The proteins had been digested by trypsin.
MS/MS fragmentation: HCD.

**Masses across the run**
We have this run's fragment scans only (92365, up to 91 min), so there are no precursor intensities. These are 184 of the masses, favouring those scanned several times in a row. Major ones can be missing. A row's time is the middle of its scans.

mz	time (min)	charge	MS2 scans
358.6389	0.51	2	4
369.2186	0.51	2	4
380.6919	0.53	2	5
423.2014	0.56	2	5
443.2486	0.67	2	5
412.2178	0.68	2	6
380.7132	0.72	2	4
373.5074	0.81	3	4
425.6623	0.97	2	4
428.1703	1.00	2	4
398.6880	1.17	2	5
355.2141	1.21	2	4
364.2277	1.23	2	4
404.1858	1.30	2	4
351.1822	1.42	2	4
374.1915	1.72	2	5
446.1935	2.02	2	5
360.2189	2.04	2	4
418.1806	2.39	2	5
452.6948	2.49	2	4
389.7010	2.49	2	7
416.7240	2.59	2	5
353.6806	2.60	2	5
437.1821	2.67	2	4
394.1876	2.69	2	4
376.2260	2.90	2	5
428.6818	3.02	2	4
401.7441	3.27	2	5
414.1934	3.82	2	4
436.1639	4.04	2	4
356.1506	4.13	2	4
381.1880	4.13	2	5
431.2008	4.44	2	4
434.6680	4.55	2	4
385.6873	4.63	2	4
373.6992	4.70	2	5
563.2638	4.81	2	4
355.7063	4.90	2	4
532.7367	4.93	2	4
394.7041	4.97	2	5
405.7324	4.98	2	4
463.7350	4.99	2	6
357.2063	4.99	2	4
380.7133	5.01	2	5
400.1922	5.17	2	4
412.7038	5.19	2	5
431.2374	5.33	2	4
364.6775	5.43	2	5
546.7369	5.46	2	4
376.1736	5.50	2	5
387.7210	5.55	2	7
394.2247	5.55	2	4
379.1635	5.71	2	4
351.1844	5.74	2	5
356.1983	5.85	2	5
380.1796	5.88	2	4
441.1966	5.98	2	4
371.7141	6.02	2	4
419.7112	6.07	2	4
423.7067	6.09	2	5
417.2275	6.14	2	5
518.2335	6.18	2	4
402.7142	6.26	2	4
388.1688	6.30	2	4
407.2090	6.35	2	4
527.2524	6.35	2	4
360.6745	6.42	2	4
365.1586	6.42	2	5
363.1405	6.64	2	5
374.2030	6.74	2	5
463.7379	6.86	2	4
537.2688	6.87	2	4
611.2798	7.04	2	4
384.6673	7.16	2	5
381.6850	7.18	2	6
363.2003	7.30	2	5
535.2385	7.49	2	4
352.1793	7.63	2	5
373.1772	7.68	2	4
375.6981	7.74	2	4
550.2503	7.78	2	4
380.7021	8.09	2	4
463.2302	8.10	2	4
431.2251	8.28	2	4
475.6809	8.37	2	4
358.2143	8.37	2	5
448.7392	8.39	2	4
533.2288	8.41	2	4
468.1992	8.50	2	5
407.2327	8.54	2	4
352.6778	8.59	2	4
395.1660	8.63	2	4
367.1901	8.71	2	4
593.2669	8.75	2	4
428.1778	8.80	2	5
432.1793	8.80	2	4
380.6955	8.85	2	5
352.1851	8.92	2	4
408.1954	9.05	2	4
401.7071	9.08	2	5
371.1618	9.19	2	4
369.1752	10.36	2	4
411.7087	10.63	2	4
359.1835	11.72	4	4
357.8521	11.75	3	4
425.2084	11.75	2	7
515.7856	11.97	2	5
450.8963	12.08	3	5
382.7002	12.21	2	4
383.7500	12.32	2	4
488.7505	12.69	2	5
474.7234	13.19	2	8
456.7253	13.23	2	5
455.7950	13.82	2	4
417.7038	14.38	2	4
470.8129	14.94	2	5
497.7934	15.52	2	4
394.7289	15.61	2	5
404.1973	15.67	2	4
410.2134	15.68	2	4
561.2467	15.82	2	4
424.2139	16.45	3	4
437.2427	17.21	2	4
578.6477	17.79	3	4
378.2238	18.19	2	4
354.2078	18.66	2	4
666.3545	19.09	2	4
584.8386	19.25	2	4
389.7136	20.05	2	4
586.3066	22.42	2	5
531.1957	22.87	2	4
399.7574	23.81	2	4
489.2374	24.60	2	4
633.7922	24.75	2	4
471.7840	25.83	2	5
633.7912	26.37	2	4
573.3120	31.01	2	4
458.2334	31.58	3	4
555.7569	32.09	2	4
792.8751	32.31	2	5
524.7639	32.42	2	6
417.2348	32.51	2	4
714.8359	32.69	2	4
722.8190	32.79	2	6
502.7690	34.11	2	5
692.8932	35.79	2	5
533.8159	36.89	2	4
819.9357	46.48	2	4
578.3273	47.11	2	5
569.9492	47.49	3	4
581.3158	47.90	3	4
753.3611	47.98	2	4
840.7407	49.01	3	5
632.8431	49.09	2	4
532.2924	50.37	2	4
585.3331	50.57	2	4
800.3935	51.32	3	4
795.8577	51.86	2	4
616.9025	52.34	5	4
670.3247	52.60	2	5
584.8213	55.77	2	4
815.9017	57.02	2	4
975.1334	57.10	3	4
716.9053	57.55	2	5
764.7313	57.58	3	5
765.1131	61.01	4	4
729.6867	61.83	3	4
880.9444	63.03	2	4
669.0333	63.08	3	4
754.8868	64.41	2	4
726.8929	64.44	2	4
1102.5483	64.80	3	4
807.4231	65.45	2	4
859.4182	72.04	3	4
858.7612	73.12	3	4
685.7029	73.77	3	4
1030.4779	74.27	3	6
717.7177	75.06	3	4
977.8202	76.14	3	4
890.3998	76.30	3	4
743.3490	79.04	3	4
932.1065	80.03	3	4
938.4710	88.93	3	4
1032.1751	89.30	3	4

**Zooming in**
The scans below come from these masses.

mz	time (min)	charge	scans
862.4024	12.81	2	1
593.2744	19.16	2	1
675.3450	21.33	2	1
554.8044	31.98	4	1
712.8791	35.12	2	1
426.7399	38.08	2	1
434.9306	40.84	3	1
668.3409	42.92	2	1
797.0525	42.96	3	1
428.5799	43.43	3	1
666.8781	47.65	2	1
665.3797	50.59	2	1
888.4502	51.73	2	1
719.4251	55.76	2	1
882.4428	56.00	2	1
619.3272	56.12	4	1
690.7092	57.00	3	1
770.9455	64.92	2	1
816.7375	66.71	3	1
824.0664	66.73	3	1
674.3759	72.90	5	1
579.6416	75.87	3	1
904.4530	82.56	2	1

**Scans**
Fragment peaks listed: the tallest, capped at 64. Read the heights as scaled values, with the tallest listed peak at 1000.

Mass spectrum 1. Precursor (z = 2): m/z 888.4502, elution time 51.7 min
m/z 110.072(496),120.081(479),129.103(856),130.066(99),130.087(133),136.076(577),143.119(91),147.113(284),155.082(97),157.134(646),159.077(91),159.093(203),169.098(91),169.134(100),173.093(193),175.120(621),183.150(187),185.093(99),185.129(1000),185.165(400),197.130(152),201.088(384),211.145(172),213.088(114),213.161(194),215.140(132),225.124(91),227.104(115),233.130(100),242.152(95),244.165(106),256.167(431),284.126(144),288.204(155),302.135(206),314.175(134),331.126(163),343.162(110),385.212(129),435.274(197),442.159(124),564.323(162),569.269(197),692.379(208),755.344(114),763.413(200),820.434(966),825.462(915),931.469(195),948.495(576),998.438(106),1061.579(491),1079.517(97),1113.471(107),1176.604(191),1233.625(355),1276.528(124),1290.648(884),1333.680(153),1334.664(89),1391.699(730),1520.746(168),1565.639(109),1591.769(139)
Matches:
1) ALAETGGDLQGAQEFLR (99%)
Peak assignments:
120.081	Imm-F
157.134	a2
159.077	int(TG)
173.093	int(AE-CO)
175.120	y1
185.129	b2
201.088	int(AE)
242.152	int(LQ)
256.167	b3
284.126	int(AET-H2O)
288.204	y2
302.135	int(AET)
314.175	int(LAE)
331.126	int(TGGD)
343.162	int(GGDL)
385.212	b4
435.274	y3
692.379	y5
763.413	y6
820.434	y7
931.469	y8-NH3
948.495	y8
1061.579	y9
1176.604	y10
1233.625	y11
1290.648	y12
1391.699	y13
1520.746	y14
1591.769	y15

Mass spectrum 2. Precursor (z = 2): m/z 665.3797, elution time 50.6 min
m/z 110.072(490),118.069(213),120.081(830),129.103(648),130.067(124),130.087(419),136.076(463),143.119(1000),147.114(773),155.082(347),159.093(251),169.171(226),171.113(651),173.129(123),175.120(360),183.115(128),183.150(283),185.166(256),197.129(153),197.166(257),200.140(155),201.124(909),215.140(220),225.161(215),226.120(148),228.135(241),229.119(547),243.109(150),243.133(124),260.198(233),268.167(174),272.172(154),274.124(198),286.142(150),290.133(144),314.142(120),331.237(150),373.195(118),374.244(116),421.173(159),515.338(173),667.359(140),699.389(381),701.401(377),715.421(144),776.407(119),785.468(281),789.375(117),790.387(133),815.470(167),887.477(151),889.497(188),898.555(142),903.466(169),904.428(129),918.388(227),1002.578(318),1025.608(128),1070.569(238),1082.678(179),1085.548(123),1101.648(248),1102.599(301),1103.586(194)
Matches:
1) DIVLDRFPNLK (99%)
Peak assignments:
120.081	Imm-F
129.103	y1-H2O
130.087	y1-NH3
147.114	y1
201.124	a2
229.119	b2
260.198	y2
374.244	y3
889.497	y7
1002.578	y8
1070.569	b9
1101.648	y9

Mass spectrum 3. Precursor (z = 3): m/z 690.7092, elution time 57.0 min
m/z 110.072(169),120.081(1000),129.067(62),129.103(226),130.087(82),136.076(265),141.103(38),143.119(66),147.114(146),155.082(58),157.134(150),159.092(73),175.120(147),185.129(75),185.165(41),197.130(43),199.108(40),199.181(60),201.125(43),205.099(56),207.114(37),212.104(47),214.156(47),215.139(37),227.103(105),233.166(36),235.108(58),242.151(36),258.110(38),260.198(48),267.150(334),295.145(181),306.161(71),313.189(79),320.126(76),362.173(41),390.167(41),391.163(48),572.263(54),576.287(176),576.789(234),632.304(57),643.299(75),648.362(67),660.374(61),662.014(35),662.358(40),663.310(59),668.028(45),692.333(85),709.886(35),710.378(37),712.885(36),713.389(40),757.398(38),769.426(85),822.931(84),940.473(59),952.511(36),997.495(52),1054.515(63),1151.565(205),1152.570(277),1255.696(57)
Matches:
1) ALQLPEYPNKEELDAVLK (90%)
Peak assignments:
129.103	y1-H2O
130.087	y1-NH3
136.076	Imm-Y
147.114	y1
157.134	a2
185.129	b2
260.198	y2
313.189	b3
709.886	y12²⁺
822.931	y14²⁺
1255.696	y11

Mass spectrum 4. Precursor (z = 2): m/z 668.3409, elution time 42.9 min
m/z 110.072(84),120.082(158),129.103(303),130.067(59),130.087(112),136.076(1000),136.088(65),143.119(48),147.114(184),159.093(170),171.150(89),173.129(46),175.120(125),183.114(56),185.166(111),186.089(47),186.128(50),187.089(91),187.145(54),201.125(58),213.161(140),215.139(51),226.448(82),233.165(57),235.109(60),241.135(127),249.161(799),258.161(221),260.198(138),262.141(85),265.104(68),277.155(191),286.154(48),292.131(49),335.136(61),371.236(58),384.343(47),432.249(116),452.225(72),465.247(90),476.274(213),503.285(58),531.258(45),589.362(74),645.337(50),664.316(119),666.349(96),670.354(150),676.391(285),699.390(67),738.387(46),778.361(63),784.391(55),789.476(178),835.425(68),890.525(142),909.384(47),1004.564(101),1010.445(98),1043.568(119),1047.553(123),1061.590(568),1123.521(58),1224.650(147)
Matches:
1) VLLTMNPDNYR (99%)
Peak assignments:
136.076	Imm-Y
175.120	y1
185.166	a2
213.161	b2
452.225	y3
664.316	y5
778.361	y6
909.384	y7
1010.445	y8
1123.521	y9

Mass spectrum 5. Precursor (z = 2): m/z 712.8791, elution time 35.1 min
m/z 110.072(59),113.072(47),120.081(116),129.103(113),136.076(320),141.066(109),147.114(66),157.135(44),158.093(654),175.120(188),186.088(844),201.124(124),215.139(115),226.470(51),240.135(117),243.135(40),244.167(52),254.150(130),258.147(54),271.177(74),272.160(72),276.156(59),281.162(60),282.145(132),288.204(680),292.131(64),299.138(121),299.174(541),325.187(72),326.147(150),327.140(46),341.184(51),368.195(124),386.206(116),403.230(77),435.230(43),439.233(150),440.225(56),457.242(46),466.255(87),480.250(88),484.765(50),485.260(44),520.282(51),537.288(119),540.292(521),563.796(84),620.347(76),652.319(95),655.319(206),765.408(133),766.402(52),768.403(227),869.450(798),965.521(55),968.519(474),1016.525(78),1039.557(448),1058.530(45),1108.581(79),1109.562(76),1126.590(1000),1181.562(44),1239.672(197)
Matches:
1) NALSAVTIDHDLR (99%)
Peak assignments:
110.072	Imm-H
158.093	a2
175.120	y1
186.088	b2
201.124	int(LS)
215.139	int(TI)
240.135	int(SAV-H2O)
254.150	int(ALS-H2O)
258.147	int(SAV)
271.177	a3
272.160	int(ALS)
281.162	b3-H2O
282.145	b3-NH3
288.204	y2
299.174	b3
368.195	b4-H2O
386.206	b4
403.230	y3
435.230	y7²⁺
439.233	b5-H2O
457.242	b5
484.765	y8²⁺
520.282	y9²⁺
540.292	y4
563.796	y10²⁺
620.347	y11²⁺
655.319	y5
768.403	y6
869.450	y7
968.519	y8
1039.557	y9
1108.581	y10-H2O
1109.562	y10-NH3
1126.590	y10
1239.672	y11

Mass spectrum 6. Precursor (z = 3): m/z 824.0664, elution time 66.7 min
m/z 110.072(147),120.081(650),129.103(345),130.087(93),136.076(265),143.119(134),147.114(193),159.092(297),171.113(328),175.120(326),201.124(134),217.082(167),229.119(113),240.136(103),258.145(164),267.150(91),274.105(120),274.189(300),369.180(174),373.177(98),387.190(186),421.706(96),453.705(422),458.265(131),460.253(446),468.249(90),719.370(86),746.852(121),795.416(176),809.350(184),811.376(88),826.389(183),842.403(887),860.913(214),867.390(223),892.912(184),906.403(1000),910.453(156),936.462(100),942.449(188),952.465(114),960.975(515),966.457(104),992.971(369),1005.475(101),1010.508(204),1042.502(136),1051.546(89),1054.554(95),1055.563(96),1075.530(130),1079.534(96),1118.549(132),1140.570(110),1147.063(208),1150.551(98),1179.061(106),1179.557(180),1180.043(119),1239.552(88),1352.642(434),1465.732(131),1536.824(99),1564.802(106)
Matches:
1) LGSEVTVVEFGPDIVPSM(ox)DGEVR and a sodium ion in place of a proton (+21.982 Da), position not fixed by the fragments (90%)
Peak assignments:
120.081	Imm-F
143.119	a2
171.113	b2
175.120	y1
201.124	int(VT)
217.082	int(SE)
229.119	int(EV)
240.136	b3-H2O
258.145	b3
274.105	int(GSE)
274.189	y2
369.180	b4-H2O
373.177	int(GSEV)
387.190	b4
421.706	y8-CH4SO²⁺
453.705	y8²⁺
460.253	y4
468.249	b5-H2O
809.350	y7
842.403	y8-CH4SO
860.913	y16-CH4SO²⁺
892.912	y16²⁺
906.403	y8
910.453	y17-CH4SO²⁺
936.462	b9
942.449	y17²⁺
960.975	y18-CH4SO²⁺
992.971	y18²⁺
1005.475	y9
1010.508	y19-CH4SO²⁺
1042.502	y19²⁺
1054.554	y10-CH4SO
1055.563	y10-CH4SO+i
1118.549	y10
1140.570	b11
1147.063	y22-CH4SO²⁺
1150.551	y21²⁺
1179.061	y22²⁺
1179.557	y22²⁺+i
1352.642	b13
1465.732	b14
1564.802	b15

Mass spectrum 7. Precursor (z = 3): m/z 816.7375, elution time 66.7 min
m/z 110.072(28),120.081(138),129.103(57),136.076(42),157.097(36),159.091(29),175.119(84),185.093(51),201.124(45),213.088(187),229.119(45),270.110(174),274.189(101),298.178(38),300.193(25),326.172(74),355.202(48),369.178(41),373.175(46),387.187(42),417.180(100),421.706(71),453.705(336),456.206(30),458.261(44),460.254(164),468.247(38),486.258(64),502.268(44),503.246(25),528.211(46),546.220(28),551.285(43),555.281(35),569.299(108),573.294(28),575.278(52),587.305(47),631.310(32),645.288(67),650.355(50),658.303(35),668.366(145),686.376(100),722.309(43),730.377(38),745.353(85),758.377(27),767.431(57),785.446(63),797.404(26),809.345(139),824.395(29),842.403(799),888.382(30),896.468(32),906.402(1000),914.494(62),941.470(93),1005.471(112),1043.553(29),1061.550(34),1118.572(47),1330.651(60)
Compared with scan 6, this peptide measures about 21.99 Da lighter. The peaks in common include scan 6's b4, y1, y2, y4, y7, y8, y8²⁺ and y9. Shifted by that mass: scan 6's b9 to 914.494, b11 to 1118.572, b13 to 1330.651.
Matches:
1) LGSEVTVVEFGPDIVPSM(ox)DGEVR (99%)
Peak assignments:
120.081	Imm-F
157.097	int(PS-CO)
175.119	y1
185.093	int(PS)
201.124	int(VT)
213.088	int(PD)
229.119	int(EV)
270.110	int(GPD)
274.189	y2
300.193	int(VTV)
326.172	int(PDI)
369.178	b4-H2O
373.175	int(GSEV)
387.187	b4
417.180	int(FGPD)
421.706	y8-CH4SO²⁺
453.705	y8²⁺
458.261	a5
460.254	y4
468.247	b5-H2O
486.258	b5
503.246	y9²⁺
569.299	b6-H2O
575.278	y5
587.305	b6
668.366	b7-H2O
686.376	b7
722.309	y6
745.353	y7-CH4SO
767.431	b8-H2O
785.446	b8
809.345	y7
842.403	y8-CH4SO
888.382	y8-H2O
896.468	b9-H2O
906.402	y8
914.494	b9
941.470	y9-CH4SO
1005.471	y9
1043.553	b10-H2O
1061.550	b10
1118.572	b11
1330.651	b13

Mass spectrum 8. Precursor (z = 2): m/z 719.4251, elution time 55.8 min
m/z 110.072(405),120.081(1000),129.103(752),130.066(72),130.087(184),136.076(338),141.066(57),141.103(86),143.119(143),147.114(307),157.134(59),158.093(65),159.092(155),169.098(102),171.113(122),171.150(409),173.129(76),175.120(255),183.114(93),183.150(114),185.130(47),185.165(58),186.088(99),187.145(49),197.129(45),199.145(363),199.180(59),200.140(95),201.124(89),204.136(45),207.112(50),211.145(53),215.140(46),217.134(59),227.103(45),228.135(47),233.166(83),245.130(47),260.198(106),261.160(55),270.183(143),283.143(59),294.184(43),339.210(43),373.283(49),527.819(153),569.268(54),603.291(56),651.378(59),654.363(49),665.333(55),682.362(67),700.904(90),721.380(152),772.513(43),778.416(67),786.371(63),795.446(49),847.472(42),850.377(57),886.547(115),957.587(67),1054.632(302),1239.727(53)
Matches:
1) VVANPANTNALILK (99%)
Peak assignments:
129.103	y1-H2O
130.087	y1-NH3
147.114	y1
171.150	a2
199.145	b2
260.198	y2
270.183	b3
283.143	int(ANP)
373.283	y3
527.819	y10²⁺
569.268	int(PANTNA)
886.547	y8
1054.632	y10

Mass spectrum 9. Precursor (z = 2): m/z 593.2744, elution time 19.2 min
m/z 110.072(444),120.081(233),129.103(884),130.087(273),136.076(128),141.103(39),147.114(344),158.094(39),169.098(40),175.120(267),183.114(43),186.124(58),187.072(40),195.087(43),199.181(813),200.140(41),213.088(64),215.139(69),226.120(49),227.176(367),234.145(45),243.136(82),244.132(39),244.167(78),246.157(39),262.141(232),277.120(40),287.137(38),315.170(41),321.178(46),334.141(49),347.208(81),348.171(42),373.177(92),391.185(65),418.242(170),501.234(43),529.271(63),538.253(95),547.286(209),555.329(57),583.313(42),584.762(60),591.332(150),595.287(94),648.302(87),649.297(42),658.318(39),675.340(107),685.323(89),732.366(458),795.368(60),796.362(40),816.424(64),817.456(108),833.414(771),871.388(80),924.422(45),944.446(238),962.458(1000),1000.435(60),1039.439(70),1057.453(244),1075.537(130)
Matches:
1) KGEGEFFEDK (99%)
Peak assignments:
120.081	Imm-F
129.103	y1-H2O
130.087	y1-NH3
147.114	y1
169.098	b2-NH3
186.124	b2
244.132	y2-H2O
262.141	y2
315.170	b3
334.141	int(GEF)
373.177	y3-H2O
391.185	y3
501.234	b5
538.253	y4
584.762	parent-NH3²⁺
648.302	b6
685.323	y5
795.368	b7
796.362	y6-H2O
871.388	y7
924.422	b8
1000.435	y8
1039.439	b9
1057.453	y9

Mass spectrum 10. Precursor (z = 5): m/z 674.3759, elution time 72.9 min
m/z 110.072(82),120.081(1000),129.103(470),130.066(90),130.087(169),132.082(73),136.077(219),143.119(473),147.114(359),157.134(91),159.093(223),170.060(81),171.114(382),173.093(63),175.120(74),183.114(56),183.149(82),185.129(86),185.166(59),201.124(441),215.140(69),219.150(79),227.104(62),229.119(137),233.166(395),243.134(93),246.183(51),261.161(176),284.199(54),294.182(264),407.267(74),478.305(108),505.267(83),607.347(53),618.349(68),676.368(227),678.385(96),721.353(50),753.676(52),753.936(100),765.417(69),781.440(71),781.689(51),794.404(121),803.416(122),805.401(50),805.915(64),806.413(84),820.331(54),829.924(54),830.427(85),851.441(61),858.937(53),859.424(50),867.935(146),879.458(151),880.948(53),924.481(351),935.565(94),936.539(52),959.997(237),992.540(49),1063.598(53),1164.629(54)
Matches: none found

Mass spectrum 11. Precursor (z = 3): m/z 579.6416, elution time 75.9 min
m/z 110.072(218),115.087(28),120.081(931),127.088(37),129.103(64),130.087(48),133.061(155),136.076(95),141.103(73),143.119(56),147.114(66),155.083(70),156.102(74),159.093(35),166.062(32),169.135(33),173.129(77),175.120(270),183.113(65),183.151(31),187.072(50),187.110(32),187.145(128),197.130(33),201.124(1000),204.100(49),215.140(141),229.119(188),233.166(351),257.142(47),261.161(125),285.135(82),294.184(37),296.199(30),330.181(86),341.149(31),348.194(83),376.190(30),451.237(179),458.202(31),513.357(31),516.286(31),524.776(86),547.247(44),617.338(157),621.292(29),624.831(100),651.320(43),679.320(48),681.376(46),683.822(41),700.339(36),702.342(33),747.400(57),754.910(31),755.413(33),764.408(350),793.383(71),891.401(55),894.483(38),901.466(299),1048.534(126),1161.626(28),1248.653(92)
Matches:
1) DIFISLFHFTNNLR (99%)
Peak assignments:
110.072	Imm-H
120.081	Imm-F
175.120	y1
201.124	a2
229.119	b2
233.166	int(IF-CO)
257.142	int(FH-CO)
261.161	int(IF)
285.135	int(FH)
348.194	a3
376.190	b3
451.237	y7²⁺
516.286	y4
524.776	y8²⁺
617.338	y5
624.831	y10²⁺
681.376	y11²⁺
754.910	y12²⁺
755.413	y12²⁺+i
764.408	y6
901.466	y7
1048.534	y8
1161.626	y9
1248.653	y10

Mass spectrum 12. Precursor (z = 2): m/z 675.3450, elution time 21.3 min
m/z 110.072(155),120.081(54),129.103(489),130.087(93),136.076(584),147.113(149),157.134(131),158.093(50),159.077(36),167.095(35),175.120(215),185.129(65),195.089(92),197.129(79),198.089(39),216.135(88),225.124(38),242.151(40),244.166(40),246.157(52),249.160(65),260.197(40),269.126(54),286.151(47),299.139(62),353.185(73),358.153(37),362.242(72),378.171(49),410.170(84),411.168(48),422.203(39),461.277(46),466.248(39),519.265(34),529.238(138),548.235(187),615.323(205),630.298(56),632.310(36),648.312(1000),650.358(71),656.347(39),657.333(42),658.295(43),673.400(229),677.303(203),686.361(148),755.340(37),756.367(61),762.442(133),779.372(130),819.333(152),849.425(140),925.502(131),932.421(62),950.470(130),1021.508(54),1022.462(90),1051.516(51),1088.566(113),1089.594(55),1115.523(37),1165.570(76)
Matches:
1) ALGSATYAPANSAR (99%)
Peak assignments:
136.076	Imm-Y
157.134	a2
158.093	y1-NH3
175.120	y1
185.129	b2
242.151	b3
246.157	y2
615.323	y6
686.361	y7
849.425	y8
950.470	y9
1021.508	y10
1165.570	y12

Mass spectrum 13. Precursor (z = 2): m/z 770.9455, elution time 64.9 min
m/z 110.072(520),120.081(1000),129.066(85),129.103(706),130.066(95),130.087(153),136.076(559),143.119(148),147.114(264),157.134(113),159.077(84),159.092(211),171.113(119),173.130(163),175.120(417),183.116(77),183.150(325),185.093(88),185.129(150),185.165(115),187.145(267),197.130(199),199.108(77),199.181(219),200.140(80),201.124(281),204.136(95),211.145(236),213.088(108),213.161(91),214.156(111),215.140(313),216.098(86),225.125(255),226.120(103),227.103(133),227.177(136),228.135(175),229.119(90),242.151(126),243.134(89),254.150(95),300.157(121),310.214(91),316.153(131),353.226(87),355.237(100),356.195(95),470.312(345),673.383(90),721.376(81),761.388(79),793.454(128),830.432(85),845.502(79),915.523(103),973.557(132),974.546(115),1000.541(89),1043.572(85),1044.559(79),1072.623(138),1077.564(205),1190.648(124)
Matches:
1) VQQLVQLFDPVVR (99%)
Peak assignments:
120.081	Imm-F
175.120	y1
200.140	a2
228.135	b2
356.195	b3
470.312	y4
845.502	y7
973.557	y8
1072.623	y9

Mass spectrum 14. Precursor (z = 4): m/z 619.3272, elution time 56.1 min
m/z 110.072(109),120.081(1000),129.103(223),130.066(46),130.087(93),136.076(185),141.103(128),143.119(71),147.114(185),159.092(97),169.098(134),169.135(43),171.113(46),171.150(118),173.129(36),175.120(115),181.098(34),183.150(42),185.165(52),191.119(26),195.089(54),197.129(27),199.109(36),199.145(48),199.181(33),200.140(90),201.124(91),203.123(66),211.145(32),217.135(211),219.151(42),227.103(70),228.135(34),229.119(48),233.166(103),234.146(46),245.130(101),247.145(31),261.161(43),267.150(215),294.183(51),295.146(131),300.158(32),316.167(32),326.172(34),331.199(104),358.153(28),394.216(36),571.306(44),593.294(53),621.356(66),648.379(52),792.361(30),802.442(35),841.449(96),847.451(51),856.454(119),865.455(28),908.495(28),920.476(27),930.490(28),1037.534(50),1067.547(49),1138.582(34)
Matches: no reliable match

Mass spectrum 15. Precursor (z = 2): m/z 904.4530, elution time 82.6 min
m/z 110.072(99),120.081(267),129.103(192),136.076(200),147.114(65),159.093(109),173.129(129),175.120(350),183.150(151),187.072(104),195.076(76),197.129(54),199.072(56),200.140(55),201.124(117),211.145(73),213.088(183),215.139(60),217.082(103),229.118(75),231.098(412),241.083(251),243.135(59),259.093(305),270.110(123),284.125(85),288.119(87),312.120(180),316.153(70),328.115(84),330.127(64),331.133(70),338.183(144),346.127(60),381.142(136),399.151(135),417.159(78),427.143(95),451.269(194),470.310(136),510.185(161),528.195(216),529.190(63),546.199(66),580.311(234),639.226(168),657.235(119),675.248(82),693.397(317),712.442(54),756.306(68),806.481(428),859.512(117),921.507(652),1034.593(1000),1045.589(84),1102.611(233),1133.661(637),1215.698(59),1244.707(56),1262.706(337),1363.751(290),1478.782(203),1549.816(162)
Matches:
1) EEADTEVLDILELYR (99%)
Peak assignments:
136.076	Imm-Y
175.120	y1
187.072	int(AD)
199.072	int(DT-H2O)
201.124	int(EV-CO)
215.139	int(LE-CO)
217.082	int(DT)
229.118	int(EV)
231.098	a2
241.083	b2-H2O
243.135	int(LE)
259.093	b2
270.110	int(ADT-H2O)
288.119	int(ADT)
312.120	b3-H2O
328.115	int(DTE-H2O)
330.127	b3
338.183	y2
346.127	int(DTE)
427.143	b4-H2O
451.269	y3
528.195	b5-H2O
580.311	y4
657.235	b6-H2O
675.248	b6
693.397	y5
756.306	b7-H2O
806.481	y6
921.507	y7
1034.593	y8
1133.661	y9
1262.706	y10
1363.751	y11
1478.782	y12
1549.816	y13

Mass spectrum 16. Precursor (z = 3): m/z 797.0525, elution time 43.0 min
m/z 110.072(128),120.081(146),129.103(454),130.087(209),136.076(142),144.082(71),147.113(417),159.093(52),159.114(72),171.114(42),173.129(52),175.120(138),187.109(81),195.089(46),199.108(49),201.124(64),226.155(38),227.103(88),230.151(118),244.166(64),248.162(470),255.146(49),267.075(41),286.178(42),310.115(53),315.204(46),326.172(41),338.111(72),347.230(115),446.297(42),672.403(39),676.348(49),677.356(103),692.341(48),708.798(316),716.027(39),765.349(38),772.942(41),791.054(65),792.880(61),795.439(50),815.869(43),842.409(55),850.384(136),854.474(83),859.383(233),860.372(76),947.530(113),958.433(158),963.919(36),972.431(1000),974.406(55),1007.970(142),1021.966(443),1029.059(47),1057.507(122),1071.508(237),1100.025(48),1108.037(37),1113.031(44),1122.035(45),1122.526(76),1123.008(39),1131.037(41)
Matches:
1) (ac)-SDDEREERELDLTSPEVVTK (90%)
Peak assignments:
129.103	y1-H2O
130.087	y1-NH3
147.113	y1
173.129	int(VT-CO)
199.108	int(PE-CO)
201.124	int(VT)
227.103	int(PE)
230.151	y2-H2O
248.162	y2
326.172	int(PEV)
347.230	y3
446.297	y4
672.403	y6
677.356	y17³⁺
708.798	b11²⁺
765.349	b12²⁺
791.054	parent-H2O³⁺
815.869	b13²⁺
850.384	b14-H2O²⁺
859.383	b14²⁺
963.919	b16-NH3²⁺
972.431	b16²⁺
1021.966	b17²⁺
1071.508	b18²⁺
1113.031	b19-H2O²⁺
1122.035	b19²⁺

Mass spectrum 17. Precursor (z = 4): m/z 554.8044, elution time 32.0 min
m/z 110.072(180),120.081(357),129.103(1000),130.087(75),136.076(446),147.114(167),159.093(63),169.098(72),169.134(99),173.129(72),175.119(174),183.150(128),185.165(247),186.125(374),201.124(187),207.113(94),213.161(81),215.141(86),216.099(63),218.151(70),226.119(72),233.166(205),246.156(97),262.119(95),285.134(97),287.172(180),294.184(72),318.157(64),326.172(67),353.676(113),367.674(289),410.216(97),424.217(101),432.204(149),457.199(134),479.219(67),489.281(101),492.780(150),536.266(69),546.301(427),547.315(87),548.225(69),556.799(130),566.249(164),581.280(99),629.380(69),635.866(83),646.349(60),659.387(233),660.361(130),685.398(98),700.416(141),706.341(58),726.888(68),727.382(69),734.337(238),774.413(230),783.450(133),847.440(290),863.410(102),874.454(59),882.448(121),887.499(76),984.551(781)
Matches:
1) FHGHSPAIVTGKPIDLGGSLGR (99%)
Peak assignments:
110.072	Imm-H
120.081	Imm-F
175.119	y1
285.134	b2
287.172	int(TGK)
326.172	int(PID)
367.674	b7²⁺
424.217	b8²⁺
479.219	b4
489.281	y5
492.780	y10²⁺
546.301	y6
566.249	b5
635.866	y13²⁺
659.387	y7
685.398	y14²⁺
706.341	a7
734.337	b7
774.413	y8
887.499	y9
984.551	y10

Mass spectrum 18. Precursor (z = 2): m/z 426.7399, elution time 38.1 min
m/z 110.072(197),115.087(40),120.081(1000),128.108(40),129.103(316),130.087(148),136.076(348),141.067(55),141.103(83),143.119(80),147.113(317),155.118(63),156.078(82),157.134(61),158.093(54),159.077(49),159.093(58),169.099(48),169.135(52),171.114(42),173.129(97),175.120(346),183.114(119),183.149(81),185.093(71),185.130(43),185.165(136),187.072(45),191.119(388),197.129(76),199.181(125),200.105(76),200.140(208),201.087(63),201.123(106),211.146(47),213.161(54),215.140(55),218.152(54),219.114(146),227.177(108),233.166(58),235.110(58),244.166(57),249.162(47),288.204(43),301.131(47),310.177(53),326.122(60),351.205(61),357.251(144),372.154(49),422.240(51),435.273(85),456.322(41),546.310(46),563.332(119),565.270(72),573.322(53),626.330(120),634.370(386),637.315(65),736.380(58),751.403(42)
Matches:
1) AFAQFLR (80%)
Peak assignments:
120.081	Imm-F
158.093	y1-NH3
175.120	y1
191.119	a2
219.114	b2
288.204	y2
435.273	y3
546.310	y4-NH3
563.332	y4
634.370	y5

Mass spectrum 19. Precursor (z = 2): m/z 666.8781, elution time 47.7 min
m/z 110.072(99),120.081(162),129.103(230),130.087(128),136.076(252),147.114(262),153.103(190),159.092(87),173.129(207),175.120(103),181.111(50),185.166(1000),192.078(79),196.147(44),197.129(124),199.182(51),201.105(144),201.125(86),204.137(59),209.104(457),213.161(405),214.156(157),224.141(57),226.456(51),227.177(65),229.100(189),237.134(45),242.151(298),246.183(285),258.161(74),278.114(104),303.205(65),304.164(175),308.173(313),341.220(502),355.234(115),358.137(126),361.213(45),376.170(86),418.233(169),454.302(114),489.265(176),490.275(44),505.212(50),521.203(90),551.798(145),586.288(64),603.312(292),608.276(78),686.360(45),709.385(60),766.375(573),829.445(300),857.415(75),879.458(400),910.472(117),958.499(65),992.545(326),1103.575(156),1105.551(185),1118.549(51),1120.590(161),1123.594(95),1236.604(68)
Matches:
1) VIQLLYNAGDVK (99%)
Peak assignments:
129.103	y1-H2O
130.087	y1-NH3
136.076	Imm-Y
147.114	y1
185.166	a2
199.182	int(LL-CO)
213.161	b2
214.156	int(IQ-CO)
227.177	int(LL)
242.151	int(IQ)
246.183	y2
278.114	int(YN)
341.220	b3
355.234	int(IQL)
358.137	int(NAGD)
361.213	y3
418.233	y4
454.302	b4
489.265	y5
551.798	y10-H2O²⁺
586.288	y6-NH3
603.312	y6
766.375	y7
879.458	y8
992.545	y9
1103.575	y10-NH3

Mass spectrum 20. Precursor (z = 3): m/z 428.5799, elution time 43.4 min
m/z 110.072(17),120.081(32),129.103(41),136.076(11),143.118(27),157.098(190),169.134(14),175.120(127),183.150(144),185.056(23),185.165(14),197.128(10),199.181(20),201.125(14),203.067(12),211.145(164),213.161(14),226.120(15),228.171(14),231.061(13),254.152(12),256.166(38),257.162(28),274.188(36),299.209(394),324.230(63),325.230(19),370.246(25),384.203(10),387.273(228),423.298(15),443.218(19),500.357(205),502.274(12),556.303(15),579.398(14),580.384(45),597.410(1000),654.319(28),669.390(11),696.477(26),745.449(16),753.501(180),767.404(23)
Matches:
1) LPQYLILHMR (98%)
Peak assignments:
110.072	Imm-H
136.076	Imm-Y
175.120	y1
183.150	a2
211.145	b2
443.218	y3
502.274	b4
556.303	y4
669.390	y5

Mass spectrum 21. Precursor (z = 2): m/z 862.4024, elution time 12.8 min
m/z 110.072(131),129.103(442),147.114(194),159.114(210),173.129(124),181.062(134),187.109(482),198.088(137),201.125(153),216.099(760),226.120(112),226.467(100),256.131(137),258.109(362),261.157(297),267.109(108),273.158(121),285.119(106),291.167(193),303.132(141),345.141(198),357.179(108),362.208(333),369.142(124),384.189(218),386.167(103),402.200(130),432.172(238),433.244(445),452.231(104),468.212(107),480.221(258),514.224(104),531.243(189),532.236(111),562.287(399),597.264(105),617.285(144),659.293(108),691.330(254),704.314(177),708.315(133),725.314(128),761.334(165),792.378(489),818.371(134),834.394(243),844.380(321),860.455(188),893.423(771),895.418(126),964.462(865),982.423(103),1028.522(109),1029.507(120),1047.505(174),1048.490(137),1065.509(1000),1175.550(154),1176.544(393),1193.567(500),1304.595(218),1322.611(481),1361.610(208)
Matches:
1) VSSQEQTATTEEATNK (99%)
Peak assignments:
129.103	y1-H2O
147.114	y1
159.114	a2
187.109	b2
198.088	int(SQ-H2O)
216.099	int(SQ)
256.131	b3-H2O
258.109	int(QE)
261.157	y2
285.119	int(SSQ-H2O)
303.132	int(SSQ)
345.141	int(SQE)
362.208	y3
384.189	b4-H2O
386.167	int(QEQ)
402.200	b4
432.172	int(SSQE)
433.244	y4
531.243	b5
562.287	y5
691.330	y6
792.378	y7
893.423	y8
964.462	y9
1047.505	y10-H2O
1048.490	y10-NH3
1065.509	y10
1175.550	y11-H2O
1176.544	y11-NH3
1193.567	y11
1304.595	y12-H2O
1322.611	y12

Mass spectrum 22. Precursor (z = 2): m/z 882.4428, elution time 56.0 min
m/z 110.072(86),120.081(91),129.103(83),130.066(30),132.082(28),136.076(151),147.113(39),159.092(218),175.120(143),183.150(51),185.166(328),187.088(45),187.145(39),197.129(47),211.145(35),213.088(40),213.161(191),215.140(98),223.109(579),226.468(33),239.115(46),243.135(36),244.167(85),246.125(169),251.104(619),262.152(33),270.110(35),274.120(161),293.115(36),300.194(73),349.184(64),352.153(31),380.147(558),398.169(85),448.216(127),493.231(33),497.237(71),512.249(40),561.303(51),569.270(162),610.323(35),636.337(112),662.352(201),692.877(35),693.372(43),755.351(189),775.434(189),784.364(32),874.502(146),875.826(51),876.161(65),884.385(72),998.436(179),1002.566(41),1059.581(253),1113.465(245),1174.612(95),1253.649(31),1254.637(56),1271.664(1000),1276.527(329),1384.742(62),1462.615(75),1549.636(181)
Matches:
1) SYELPDGQVITIGSER (99%)
Peak assignments:
136.076	Imm-Y
175.120	y1
183.150	int(LP-CO)
187.145	int(IT-CO)
197.129	int(IT-H2O)
211.145	int(LP)
213.088	int(PD)
215.140	int(IT)
223.109	a2
243.135	int(EL)
251.104	b2
270.110	int(PDG)
293.115	int(YE)
352.153	a3
380.147	b3
398.169	int(PDGQ)
448.216	y4
493.231	b4
497.237	int(PDGQV)
561.303	y5
610.323	int(PDGQVI)
636.337	y12²⁺
662.352	y6
692.877	y13²⁺
693.372	y13²⁺+i
775.434	y7
874.502	y8
1002.566	y9
1059.581	y10
1174.612	y11
1253.649	y12-H2O
1254.637	y12-NH3
1271.664	y12
1384.742	y13
Likely interfering peptide: LVSWYDNEWGYSSR [z=2] - b2 213.161, y2 262.152, b3 300.194, y3 349.184, y4 512.249, y5 569.270, y6 755.351, y8 998.436, y9 1113.465, y10 1276.527, y11 1462.615, y12 1549.636

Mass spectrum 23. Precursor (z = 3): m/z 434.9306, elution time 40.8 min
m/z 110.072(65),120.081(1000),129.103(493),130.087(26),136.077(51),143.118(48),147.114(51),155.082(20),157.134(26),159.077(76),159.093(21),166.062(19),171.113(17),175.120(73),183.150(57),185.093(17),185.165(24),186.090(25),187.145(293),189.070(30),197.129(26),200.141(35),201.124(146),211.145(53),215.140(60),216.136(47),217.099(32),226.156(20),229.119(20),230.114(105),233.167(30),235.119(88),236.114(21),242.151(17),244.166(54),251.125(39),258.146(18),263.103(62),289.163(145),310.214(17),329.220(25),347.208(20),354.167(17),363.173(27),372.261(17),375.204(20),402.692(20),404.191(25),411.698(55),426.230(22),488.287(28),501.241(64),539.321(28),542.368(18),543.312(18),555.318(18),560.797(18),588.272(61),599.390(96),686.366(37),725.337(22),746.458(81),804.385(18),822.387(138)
Matches:
1) TLTGALFGGLKPK (99%)
Peak assignments:
120.081	Imm-F
129.103	y1-H2O
130.087	y1-NH3
143.118	int(GL-CO)
147.114	y1
159.077	int(TG)
171.113	int(GL)
187.145	a2
197.129	b2-H2O
215.140	b2
226.156	y2-H2O
230.114	int(TGA)
242.151	int(GAL)
244.166	y2
372.261	y3
375.204	int(LFGG)
539.321	b6-H2O
542.368	y5
599.390	y6
746.458	y7
Likely interfering peptide: FDISKLEPLVAKPHSPDNR [z=5] - y1 175.120, b2 263.103, y2 289.163, y3 404.191, y4 501.241, y5 588.272, y6 725.337, y7 822.387

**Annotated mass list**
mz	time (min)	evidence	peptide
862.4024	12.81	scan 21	VSSQEQTATTEEATNK
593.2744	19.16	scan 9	KGEGEFFEDK
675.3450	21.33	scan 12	ALGSATYAPANSAR
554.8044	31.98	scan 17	FHGHSPAIVTGKPIDLGGSLGR
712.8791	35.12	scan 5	NALSAVTIDHDLR
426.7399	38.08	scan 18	AFAQFLR (uncertain)
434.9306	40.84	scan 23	TLTGALFGGLKPK
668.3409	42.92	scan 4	VLLTMNPDNYR
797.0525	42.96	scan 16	(ac)-SDDEREERELDLTSPEVVTK
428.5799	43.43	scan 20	LPQYLILHMR
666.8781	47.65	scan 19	VIQLLYNAGDVK
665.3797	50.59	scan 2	DIVLDRFPNLK
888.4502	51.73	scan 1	ALAETGGDLQGAQEFLR
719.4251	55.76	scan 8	VVANPANTNALILK
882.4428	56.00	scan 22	SYELPDGQVITIGSER
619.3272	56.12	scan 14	not assigned
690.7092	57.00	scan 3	ALQLPEYPNKEELDAVLK
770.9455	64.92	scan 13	VQQLVQLFDPVVR
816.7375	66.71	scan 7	LGSEVTVVEFGPDIVPSM(ox)DGEVR
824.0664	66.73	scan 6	LGSEVTVVEFGPDIVPSM(ox)DGEVR with a sodium ion in place of a proton (+21.982 Da) (unlocalised)
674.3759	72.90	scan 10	not assigned
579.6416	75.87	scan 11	DIFISLFHFTNNLR
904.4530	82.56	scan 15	EEADTEVLDILELYR